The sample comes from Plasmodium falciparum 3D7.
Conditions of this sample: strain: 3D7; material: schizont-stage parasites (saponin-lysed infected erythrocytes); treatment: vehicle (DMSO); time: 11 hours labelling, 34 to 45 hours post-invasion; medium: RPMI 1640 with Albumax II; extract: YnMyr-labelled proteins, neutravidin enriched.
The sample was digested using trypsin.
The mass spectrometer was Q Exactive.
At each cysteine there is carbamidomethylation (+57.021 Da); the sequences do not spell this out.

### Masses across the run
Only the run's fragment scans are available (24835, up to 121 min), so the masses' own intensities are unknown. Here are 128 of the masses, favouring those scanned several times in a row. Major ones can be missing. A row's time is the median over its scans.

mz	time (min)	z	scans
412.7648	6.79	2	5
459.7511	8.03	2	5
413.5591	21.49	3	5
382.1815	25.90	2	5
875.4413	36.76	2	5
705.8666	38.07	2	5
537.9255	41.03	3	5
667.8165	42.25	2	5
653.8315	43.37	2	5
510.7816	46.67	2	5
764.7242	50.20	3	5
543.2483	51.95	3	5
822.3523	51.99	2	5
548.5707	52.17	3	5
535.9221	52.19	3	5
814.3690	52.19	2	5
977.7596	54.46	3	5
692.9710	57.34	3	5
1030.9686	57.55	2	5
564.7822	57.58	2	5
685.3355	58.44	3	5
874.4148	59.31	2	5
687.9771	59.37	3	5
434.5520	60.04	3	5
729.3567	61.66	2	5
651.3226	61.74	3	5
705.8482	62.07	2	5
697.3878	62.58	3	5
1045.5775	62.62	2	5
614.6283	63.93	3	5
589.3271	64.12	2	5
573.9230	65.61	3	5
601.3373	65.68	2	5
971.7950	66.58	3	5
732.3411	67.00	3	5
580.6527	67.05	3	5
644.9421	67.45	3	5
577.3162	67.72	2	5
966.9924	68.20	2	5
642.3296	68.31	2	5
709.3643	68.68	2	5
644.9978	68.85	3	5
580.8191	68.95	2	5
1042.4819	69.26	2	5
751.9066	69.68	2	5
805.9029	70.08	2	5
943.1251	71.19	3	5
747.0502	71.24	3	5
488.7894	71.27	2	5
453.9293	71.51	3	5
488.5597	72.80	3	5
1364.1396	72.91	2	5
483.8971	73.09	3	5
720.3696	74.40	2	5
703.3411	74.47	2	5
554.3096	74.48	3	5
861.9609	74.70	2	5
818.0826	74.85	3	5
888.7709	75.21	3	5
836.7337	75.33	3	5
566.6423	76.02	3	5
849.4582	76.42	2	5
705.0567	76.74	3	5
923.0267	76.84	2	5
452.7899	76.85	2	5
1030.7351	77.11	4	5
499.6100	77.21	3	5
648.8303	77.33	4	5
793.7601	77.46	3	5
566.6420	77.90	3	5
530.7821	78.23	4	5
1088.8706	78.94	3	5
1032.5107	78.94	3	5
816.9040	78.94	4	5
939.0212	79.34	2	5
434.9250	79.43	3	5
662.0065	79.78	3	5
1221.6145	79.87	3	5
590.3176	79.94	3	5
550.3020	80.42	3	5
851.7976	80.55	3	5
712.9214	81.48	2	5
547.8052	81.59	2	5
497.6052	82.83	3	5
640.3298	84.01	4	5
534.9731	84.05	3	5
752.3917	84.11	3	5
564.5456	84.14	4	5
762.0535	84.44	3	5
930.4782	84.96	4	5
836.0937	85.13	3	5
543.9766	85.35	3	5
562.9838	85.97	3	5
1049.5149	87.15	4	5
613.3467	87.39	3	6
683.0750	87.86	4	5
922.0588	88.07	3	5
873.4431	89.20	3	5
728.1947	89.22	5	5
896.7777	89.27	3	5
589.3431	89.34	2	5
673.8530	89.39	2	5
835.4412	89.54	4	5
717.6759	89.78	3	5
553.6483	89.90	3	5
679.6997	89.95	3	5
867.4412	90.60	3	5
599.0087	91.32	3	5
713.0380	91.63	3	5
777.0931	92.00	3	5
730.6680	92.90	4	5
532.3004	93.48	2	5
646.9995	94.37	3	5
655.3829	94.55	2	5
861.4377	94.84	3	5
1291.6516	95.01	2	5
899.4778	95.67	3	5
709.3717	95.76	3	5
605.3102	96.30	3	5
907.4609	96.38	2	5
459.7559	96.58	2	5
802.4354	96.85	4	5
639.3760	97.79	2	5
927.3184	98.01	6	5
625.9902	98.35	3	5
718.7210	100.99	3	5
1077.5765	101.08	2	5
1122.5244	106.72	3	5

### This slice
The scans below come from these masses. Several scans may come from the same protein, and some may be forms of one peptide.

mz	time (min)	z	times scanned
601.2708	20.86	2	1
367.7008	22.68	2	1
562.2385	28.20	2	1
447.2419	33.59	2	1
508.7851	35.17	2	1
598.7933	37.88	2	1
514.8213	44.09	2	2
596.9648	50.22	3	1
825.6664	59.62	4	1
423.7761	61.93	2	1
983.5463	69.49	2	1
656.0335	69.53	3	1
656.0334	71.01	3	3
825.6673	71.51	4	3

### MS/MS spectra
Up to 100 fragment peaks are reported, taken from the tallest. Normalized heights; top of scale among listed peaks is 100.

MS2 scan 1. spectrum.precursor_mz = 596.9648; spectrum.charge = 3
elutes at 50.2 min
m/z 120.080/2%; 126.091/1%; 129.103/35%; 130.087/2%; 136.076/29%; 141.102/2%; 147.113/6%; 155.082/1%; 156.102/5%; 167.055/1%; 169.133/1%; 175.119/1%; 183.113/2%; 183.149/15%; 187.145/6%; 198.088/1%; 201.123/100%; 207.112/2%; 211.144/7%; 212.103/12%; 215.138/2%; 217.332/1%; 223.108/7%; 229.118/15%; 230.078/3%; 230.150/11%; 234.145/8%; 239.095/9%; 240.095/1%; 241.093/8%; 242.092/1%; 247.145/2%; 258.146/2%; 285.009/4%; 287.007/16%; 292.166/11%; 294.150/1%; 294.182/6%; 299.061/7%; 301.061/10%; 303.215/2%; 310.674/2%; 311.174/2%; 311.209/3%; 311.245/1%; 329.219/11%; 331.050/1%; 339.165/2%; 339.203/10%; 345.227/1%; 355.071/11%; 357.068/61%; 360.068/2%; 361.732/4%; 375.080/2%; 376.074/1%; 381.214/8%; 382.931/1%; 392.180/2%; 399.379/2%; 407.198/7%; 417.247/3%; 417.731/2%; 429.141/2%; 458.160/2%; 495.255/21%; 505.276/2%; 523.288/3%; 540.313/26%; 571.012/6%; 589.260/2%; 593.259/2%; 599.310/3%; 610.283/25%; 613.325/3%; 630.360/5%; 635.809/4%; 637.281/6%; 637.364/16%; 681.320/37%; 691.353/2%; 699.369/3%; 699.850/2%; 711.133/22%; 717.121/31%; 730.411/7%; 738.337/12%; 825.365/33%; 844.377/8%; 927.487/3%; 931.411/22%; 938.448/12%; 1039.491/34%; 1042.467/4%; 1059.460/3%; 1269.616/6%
Sequence: DIYKPIQSYAN[Deamidated]NFSK (prob. 95%)
Identified fragments:
120.08 imm(F)
129.10 y1-H2O
130.09 y1-NH3
136.08 imm(Y)
147.11 y1
201.12 a2
229.12 b2
234.15 y2
339.20 internal PIQ
381.21 y3
392.18 b3
495.26 y4
593.26 y5-NH3
599.31 b5-H2O
610.28 y5
681.32 y6
730.41 b6
844.38 y7
927.49 b8-H2O
931.41 y8
1059.46 y9
1269.62 y11

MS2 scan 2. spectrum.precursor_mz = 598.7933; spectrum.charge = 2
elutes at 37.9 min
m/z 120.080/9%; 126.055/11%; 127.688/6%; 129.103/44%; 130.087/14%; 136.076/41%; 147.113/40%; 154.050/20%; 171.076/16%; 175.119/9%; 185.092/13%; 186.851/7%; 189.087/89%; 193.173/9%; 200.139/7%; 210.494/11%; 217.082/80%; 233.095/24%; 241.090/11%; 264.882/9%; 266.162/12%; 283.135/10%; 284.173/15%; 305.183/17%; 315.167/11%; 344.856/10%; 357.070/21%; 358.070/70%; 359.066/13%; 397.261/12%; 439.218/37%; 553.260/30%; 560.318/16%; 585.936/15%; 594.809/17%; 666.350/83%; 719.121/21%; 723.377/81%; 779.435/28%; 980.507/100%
Sequence: SESNLLNYEK (prob. 98%)
Identified fragments:
129.10 y1-H2O
130.09 y1-NH3
136.08 imm(Y)
147.11 y1
189.09 a2
217.08 b2
315.17 internal SNL
439.22 y3
553.26 y4
666.35 y5
779.44 y6
980.51 y8

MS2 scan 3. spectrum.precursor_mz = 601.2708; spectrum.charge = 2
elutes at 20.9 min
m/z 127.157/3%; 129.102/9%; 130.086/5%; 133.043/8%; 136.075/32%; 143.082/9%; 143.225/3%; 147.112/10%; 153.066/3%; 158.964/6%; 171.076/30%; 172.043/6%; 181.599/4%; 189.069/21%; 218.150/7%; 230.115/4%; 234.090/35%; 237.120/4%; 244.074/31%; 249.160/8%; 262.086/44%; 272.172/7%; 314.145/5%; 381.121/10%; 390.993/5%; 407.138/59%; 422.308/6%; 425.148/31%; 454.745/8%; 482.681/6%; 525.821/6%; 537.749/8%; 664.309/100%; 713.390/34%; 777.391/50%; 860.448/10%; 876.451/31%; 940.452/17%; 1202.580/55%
Sequence: CTYIGM[Oxidation]QNAK (prob. 99%)
Identified fragments:
129.10 y1-H2O
130.09 y1-NH3
133.04 a1
136.08 imm(Y)
147.11 y1
218.15 y2
234.09 a2
244.07 b2-H2O
262.09 b2
314.15 internal QNA
407.14 b3-H2O
425.15 b3
664.31 y6
713.39 y7-CH4SO
777.39 y7
876.45 y8-CH4SO
940.45 y8

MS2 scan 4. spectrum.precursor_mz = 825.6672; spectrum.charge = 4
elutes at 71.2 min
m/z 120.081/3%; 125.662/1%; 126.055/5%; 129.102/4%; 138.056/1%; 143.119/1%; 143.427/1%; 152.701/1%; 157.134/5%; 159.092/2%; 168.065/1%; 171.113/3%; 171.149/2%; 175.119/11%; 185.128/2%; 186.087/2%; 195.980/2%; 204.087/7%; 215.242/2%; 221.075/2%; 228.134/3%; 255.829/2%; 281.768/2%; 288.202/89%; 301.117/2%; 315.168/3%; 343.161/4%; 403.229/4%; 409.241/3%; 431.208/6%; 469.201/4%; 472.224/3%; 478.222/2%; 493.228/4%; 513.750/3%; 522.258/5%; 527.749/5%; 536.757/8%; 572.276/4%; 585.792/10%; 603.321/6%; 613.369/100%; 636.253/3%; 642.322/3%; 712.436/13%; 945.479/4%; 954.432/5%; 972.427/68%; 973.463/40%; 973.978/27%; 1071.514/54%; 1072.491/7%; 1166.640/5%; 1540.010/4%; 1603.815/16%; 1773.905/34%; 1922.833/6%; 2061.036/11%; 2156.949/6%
Sequence: NNDKVTDGQVVAIGN[Deamidated]GIYDENNQKVPIDLR (prob. 85%)
Identified fragments:
143.12 internal VA-CO
157.13 internal AI-CO
171.11 internal VA
175.12 y1
185.13 internal AI
186.09 internal GQ
228.13 internal QV
288.20 y2
301.12 internal DGQ
343.16 internal IGN[Deamidated]G
403.23 y3
527.75 b10-NH3++
585.79 b11++
613.37 y5
712.44 y6
954.43 b9-H2O
972.43 b9
1071.51 b10
1603.82 y13
1773.91 y15

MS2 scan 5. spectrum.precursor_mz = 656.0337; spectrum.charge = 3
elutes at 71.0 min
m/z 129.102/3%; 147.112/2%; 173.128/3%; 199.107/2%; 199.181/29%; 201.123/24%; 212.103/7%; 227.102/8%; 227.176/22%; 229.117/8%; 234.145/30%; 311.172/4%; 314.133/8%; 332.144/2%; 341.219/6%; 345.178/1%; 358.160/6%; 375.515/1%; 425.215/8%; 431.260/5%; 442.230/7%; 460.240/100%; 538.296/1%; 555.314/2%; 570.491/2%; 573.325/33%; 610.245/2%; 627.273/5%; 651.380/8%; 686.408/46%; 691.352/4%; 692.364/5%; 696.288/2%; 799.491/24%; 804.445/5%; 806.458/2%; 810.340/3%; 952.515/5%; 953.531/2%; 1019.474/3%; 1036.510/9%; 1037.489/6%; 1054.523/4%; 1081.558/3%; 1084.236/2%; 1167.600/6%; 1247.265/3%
Sequence: LINPNVNSDSLIIIPESK (prob. 99%)
Identified fragments:
129.10 y1-H2O
147.11 y1
173.13 internal SL-CO
199.11 internal PE-CO
199.18 a2
201.12 internal SL
212.10 internal NP
227.10 internal PE
227.18 b2
234.15 y2
311.17 internal PNV
314.13 internal PES
341.22 b3
345.18 y3-H2O
425.22 internal NPNV
442.23 y4-H2O
460.24 y4
555.31 y5-H2O
573.33 y5
627.27 internal PNVNSD
651.38 b6
686.41 y6
799.49 y7
1036.51 b10-H2O
1037.49 b10-NH3
1054.52 b10
1167.60 b11

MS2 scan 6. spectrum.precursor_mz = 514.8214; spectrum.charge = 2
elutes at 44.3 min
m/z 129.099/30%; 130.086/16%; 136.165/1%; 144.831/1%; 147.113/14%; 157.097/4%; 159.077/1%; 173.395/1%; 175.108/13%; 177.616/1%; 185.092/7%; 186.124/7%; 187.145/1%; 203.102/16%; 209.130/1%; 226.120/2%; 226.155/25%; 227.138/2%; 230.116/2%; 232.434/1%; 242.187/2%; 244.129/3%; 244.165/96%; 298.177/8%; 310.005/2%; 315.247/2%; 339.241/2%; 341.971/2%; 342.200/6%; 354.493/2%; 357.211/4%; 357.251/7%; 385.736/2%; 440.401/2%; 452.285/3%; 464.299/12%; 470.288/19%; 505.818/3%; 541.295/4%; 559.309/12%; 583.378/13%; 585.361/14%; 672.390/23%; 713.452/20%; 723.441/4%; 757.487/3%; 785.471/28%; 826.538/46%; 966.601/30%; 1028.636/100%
Sequence: TTLKDILPK (prob. 99%)
Identified fragments:
130.09 y1-NH3
147.11 y1
175.11 a2
185.09 b2-H2O
203.10 b2
226.16 y2-H2O
227.14 y2-NH3
242.19 internal LK
244.13 internal KD
244.17 y2
298.18 b3-H2O
339.24 y3-H2O
342.20 internal DIL
357.21 internal LKD
357.25 y3
464.30 y8++
505.82 parent-H2O++
541.30 b5-H2O
559.31 b5
585.36 y5
672.39 b6
713.45 y6
785.47 b7
826.54 y7
1028.64 parent

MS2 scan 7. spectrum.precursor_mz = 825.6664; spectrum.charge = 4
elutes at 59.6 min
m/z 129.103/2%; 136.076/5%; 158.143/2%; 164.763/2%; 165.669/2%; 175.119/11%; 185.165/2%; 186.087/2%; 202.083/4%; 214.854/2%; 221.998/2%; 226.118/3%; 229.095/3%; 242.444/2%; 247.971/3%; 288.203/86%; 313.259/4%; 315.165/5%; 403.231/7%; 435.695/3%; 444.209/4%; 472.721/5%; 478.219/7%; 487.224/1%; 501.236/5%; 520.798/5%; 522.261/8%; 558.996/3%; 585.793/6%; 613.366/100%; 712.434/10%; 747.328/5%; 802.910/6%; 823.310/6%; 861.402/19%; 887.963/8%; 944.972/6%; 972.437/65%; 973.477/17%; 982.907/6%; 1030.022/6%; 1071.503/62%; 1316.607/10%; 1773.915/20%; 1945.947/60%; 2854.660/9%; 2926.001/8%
Sequence: NNDKVTDGQVVAIGNGIYDENN[Deamidated]QKVPIDLR (prob. 25%); NNDKVTDGQVVAIGN[Deamidated]GIYDENNQKVPIDLR (prob. 25%); NNDKVTDGQVVAIGNGIYDEN[Deamidated]NQKVPIDLR (prob. 25%); NNDKVTDGQVVAIGNGIYDENNQ[Deamidated]KVPIDLR (prob. 10%)
The site of the modification is ambiguous.
Identified fragments (top candidate):
136.08 imm(Y)
175.12 y1
186.09 internal GQ
229.10 b2
288.20 y2
403.23 y3
478.22 b9-NH3++
585.79 b11++
613.37 y5
712.43 y6
802.91 y13++
887.96 y15++
944.97 y16++
972.44 b9
973.48 y17++
1030.02 y18++
1071.50 b10
1945.95 y17

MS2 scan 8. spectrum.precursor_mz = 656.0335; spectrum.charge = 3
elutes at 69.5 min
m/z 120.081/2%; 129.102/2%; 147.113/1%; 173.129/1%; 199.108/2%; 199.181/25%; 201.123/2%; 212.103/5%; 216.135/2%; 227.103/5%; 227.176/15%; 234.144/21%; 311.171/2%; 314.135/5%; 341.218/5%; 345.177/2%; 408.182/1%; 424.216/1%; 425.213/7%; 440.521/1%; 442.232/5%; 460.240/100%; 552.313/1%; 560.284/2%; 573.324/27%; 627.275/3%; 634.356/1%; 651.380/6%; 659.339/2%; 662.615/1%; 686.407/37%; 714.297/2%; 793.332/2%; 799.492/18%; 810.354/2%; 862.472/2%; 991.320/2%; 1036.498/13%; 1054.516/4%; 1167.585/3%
The same precursor as scan 5. Recurring here: that scan's b6, b10, y1, y2, y4, y5, y6 and y7.
Sequence: LINPNVNSDSLIIIPESK (prob. 99%)
Identified fragments:
129.10 y1-H2O
147.11 y1
173.13 internal SL-CO
199.11 internal PE-CO
199.18 a2
201.12 internal SL
212.10 internal NP
216.14 y2-H2O
227.10 internal PE
227.18 b2
234.14 y2
311.17 internal PNV
314.14 internal PES
341.22 b3
345.18 y3-H2O
425.21 internal NPNV
442.23 y4-H2O
460.24 y4
552.31 b5
573.32 y5
627.28 internal PNVNSD
634.36 b6-NH3
651.38 b6
686.41 y6
799.49 y7
1036.50 b10-H2O
1054.52 b10

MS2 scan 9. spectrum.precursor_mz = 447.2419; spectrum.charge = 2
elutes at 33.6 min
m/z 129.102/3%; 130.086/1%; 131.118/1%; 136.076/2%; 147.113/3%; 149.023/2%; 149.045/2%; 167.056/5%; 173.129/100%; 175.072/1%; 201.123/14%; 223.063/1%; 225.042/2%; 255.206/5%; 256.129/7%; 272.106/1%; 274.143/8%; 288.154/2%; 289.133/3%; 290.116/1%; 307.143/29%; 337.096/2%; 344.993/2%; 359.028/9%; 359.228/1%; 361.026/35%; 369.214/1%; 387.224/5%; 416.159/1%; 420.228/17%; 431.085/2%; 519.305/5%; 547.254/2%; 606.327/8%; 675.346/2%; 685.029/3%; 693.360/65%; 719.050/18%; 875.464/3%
Sequence: SISSVLCK (prob. 99%)
Identified fragments:
129.10 y1-H2O
130.09 y1-NH3
147.11 y1
173.13 a2
175.07 internal SS
201.12 b2
288.15 b3
289.13 y2-H2O
290.12 y2-NH3
307.14 y2
387.22 internal ISSV
420.23 y3
606.33 y5
675.35 y6-H2O
693.36 y6

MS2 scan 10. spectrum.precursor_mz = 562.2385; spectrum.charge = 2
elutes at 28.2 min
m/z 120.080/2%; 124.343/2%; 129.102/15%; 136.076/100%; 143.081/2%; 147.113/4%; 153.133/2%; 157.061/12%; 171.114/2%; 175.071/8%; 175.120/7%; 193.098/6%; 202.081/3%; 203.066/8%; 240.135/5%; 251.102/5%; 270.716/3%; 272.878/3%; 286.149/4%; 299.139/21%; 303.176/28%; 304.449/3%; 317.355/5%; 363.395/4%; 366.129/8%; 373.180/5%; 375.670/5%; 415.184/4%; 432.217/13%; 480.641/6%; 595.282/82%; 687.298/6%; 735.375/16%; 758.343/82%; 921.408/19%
Sequence: SDYYYEQR (prob. 99%)
Identified fragments:
136.08 imm(Y)
175.07 a2
175.12 y1
203.07 b2
286.15 y2-NH3
303.18 y2
366.13 b3
432.22 y3
595.28 y4
758.34 y5
921.41 y6

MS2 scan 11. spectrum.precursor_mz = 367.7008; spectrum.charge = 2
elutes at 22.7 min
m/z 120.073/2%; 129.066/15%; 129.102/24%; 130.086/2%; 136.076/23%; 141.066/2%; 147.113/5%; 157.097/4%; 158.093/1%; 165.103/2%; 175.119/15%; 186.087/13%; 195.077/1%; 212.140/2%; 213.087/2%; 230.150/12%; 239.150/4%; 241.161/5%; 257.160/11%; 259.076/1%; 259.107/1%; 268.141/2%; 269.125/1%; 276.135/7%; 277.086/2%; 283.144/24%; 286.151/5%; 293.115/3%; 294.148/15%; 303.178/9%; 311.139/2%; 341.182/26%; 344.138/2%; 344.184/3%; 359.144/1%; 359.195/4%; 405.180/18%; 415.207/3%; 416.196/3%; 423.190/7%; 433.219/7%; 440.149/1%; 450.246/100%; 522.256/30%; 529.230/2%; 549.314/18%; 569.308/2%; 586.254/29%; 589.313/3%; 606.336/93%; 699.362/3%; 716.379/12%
Sequence: GAGVFQR (prob. 98%)
Identified fragments:
129.07 b2
129.10 internal GV-CO
157.10 internal GV
158.09 a3
175.12 y1
186.09 b3
276.14 internal FQ
286.15 y2-NH3
303.18 y2
433.22 y3-NH3
450.25 y3
549.31 y4
589.31 y5-NH3
606.34 y5

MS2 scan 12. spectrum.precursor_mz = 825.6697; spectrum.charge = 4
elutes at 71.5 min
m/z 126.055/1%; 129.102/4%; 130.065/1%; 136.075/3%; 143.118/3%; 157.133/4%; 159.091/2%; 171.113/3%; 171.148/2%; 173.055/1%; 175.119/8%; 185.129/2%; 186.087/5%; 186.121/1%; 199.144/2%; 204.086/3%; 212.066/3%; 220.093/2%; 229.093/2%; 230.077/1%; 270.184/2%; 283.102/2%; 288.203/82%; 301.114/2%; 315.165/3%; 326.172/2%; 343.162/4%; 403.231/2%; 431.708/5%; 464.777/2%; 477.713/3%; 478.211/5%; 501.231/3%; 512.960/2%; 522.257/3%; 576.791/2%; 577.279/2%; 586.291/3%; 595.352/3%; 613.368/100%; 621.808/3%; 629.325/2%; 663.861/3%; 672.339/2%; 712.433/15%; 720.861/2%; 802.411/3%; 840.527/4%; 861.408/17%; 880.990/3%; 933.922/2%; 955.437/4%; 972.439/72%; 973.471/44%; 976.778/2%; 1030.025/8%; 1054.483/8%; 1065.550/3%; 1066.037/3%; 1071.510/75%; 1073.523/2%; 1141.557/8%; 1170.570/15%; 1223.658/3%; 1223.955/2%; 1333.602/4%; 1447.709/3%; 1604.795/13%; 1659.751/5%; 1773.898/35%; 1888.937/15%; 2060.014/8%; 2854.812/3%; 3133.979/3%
Sequence: NNDKVTDGQVVAIGN[Deamidated]GIYDENNQKVPIDLR (prob. 30%); NNDKVTDGQVVAIGNGIYDEN[Deamidated]NQKVPIDLR (prob. 25%); NNDKVTDGQVVAIGNGIYDENN[Deamidated]QKVPIDLR (prob. 25%); NNDKVTDGQVVAIGNGIYDENNQ[Deamidated]KVPIDLR (prob. 10%)
The site of the modification is ambiguous.
Identified fragments (top candidate):
136.08 imm(Y)
143.12 internal VA-CO
157.13 internal AI-CO
171.11 internal VA
171.15 internal VV-CO
173.06 internal DG
175.12 y1
185.13 internal AI
186.09 internal GQ
199.14 internal VV
212.07 b2-NH3
229.09 b2
230.08 internal ND
270.18 internal VVA
288.20 y2
301.11 internal DGQ
326.17 internal PID
343.16 internal IGN[Deamidated]G
403.23 y3
477.71 b9-H2O++
478.21 b9-NH3++
576.79 b11-H2O++
577.28 b11-NH3++
595.35 y5-H2O
613.37 y5
672.34 b6
712.43 y6
802.41 y13++
840.53 y7
972.44 b9
973.47 y17++
1030.03 y18++
1054.48 b10-NH3
1065.55 y19++
1071.51 b10
1170.57 b11
1773.90 y15
1888.94 y16

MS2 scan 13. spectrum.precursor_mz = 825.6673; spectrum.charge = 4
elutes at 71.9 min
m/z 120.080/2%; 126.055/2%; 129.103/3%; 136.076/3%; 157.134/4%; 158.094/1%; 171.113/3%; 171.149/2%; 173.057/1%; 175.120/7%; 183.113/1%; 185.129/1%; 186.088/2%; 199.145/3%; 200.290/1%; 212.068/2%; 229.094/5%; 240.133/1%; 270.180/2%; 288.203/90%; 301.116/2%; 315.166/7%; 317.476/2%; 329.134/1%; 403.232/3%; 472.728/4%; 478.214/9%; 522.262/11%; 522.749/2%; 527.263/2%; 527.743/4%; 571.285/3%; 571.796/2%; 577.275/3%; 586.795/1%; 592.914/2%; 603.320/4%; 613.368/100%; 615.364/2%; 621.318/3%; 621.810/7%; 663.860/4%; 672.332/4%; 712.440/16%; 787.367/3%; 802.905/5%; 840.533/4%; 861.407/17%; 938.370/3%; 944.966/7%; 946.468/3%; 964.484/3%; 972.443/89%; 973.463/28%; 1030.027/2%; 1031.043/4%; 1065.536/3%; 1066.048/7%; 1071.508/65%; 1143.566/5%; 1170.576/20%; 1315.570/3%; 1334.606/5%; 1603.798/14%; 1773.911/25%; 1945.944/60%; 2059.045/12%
Sequence: NNDKVTDGQVVAIGNGIYDEN[Deamidated]NQKVPIDLR (prob. 30%); NNDKVTDGQVVAIGNGIYDENN[Deamidated]QKVPIDLR (prob. 30%); NNDKVTDGQVVAIGN[Deamidated]GIYDENNQKVPIDLR (prob. 20%); NNDKVTDGQVVAIGNGIYDENNQ[Deamidated]KVPIDLR (prob. 10%)
The site of the modification is ambiguous.
Identified fragments (top candidate):
136.08 imm(Y)
157.13 internal AI-CO
158.09 y1-NH3
171.11 internal VA
171.15 internal VV-CO
173.06 internal DG
175.12 y1
185.13 internal AI
186.09 internal GQ
199.15 internal VV
212.07 b2-NH3
229.09 b2
270.18 internal VVA
288.20 y2
301.12 internal DGQ
403.23 y3
478.21 b9-NH3++
527.74 b10-NH3++
571.29 b5
577.28 b11-NH3++
613.37 y5
621.32 b12++
663.86 y11++
672.33 b6
712.44 y6
787.37 b7
802.91 y13++
840.53 y7
944.97 y16++
964.48 y17-H2O++
972.44 b9
1030.03 y18++
1065.54 y19++
1071.51 b10
1170.58 b11
1945.94 y17
2059.05 y18

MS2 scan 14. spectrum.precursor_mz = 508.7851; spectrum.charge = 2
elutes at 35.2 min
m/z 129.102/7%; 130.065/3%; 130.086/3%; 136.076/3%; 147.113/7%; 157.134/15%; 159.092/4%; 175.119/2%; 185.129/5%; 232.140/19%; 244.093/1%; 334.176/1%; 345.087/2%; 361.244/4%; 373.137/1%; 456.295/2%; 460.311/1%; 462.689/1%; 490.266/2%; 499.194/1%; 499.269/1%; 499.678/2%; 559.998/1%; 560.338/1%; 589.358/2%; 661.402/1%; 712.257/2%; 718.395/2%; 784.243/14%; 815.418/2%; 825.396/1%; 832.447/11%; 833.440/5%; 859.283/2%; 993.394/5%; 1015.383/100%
Sequence: ALNEEVTLK (prob. 99%)
Identified fragments:
129.10 y1-H2O
130.09 y1-NH3
147.11 y1
157.13 a2
185.13 b2
361.24 y3
373.14 internal NEE
460.31 y4
589.36 y5
718.40 y6
815.42 y7-NH3
832.45 y7

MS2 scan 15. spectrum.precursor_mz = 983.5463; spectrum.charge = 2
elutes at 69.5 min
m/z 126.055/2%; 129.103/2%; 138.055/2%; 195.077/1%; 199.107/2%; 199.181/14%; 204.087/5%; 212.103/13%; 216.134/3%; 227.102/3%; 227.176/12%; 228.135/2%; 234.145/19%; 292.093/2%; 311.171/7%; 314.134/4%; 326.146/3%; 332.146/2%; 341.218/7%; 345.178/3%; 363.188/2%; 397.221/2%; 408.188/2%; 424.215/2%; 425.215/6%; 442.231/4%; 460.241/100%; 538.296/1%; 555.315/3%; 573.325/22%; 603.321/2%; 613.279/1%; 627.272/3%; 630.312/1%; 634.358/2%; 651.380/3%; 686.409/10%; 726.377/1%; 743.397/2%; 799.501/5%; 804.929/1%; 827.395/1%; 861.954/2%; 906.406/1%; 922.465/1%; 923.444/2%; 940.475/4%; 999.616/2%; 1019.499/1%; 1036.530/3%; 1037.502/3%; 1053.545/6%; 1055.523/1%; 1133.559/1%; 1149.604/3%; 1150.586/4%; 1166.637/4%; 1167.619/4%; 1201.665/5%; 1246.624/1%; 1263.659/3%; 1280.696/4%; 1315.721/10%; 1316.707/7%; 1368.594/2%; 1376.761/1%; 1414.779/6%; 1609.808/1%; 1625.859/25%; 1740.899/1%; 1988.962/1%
Same neutral mass as scan 8, at another charge and at about the same time. The peaks in common include scan 8's b2, b3, b6, y2, y4, y5, y6 and y7.
Sequence: LINPNVNSDSLIIIPESK (prob. 99%)
Identified fragments:
129.10 y1-H2O
199.11 internal PE-CO
199.18 a2
212.10 internal NP
216.13 y2-H2O
227.10 internal PE
227.18 b2
228.14 internal IN
234.15 y2
311.17 internal PNV
314.13 internal PES
326.15 internal NPN
341.22 b3
345.18 y3-H2O
363.19 y3
425.22 internal NPNV
442.23 y4-H2O
460.24 y4
555.32 y5-H2O
573.33 y5
627.27 internal PNVNSD
634.36 b6-NH3
651.38 b6
686.41 y6
799.50 y7
804.93 y15-NH3++
861.95 y16-NH3++
999.62 y9
1037.50 b10-NH3
1149.60 b11-H2O
1150.59 b11-NH3
1167.62 b11
1201.67 y11
1263.66 b12-NH3
1280.70 b12
1315.72 y12
1376.76 b13-NH3
1414.78 y13
1625.86 y15

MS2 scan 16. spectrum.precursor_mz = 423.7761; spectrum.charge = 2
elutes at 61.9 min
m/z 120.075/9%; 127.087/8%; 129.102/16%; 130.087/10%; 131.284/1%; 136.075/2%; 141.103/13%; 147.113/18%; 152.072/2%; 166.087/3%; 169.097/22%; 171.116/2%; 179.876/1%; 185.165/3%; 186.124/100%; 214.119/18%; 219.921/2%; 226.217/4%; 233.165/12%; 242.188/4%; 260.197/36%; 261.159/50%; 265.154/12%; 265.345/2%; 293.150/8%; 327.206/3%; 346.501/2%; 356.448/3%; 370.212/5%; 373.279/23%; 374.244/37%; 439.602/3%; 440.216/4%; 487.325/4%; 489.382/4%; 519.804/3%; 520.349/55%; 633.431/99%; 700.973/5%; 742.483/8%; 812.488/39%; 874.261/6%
Sequence: NVIFLLK (prob. 98%)
Identified fragments:
129.10 y1-H2O
130.09 y1-NH3
147.11 y1
186.12 a2
214.12 b2
233.17 internal IF-CO
242.19 y2-H2O
260.20 y2
261.16 internal IF
327.21 b3
373.28 y3
374.24 internal IFL
487.33 internal IFLL
520.35 y4
633.43 y5

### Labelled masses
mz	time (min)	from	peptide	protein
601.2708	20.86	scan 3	CTYIGM[Oxidation]QNAK	Choline/ethanolaminephosphotransferase, putative (C6KTB9)
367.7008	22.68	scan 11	GAGVFQR	Choline/ethanolaminephosphotransferase, putative (C6KTB9)
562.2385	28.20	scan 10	SDYYYEQR	PFC0245c
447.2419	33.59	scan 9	SISSVLCK	Choline/ethanolaminephosphotransferase, putative (C6KTB9)
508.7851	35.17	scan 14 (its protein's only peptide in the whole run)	ALNEEVTLK	Exported protein (Hyp9) (Q8IBD3) (rests on one peptide)
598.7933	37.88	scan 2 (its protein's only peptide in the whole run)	SESNLLNYEK	Cytochrome c oxidase subunit 5B, putative (Q8I2N1) (rests on one peptide)
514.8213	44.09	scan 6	TTLKDILPK	Choline/ethanolaminephosphotransferase, putative (C6KTB9)
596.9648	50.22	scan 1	DIYKPIQSYAN[Deamidated]NFSK	Uncharacterized protein (Q8I490)
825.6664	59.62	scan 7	NNDKVTDGQVVAIGNGIYDENN[Deamidated]QKVPIDLR (site uncertain)	20 kDa chaperonin (Q8IDZ8)
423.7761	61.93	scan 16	NVIFLLK	PFC0245c
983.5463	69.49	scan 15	LINPNVNSDSLIIIPESK	20 kDa chaperonin (Q8IDZ8)
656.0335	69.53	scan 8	LINPNVNSDSLIIIPESK	20 kDa chaperonin (Q8IDZ8)
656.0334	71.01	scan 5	LINPNVNSDSLIIIPESK	20 kDa chaperonin (Q8IDZ8)
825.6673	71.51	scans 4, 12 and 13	NNDKVTDGQVVAIGN[Deamidated]GIYDENNQKVPIDLR	20 kDa chaperonin (Q8IDZ8)

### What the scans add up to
- Scans 3, 6, 9 and 11: 4 peptides of Choline/ethanolaminephosphotransferase, putative (PF3D7_0628300.1, C6KTB9). These scans cover residues 194-217 and 243-252 of its 391 residues.
- Scans 4, 5, 7, 8, 12, 13 and 15: 2 peptides of 20 kDa chaperonin (PF3D7_1333000, Q8IDZ8). These scans cover residues 175-222 of its 258 residues.
- Scans 10 and 16: 2 peptides of Protein DOP1 homolog PFC0245c (PFC0245c, O97239). These scans cover residues 671-677 and 2677-2684 of its 3933 residues.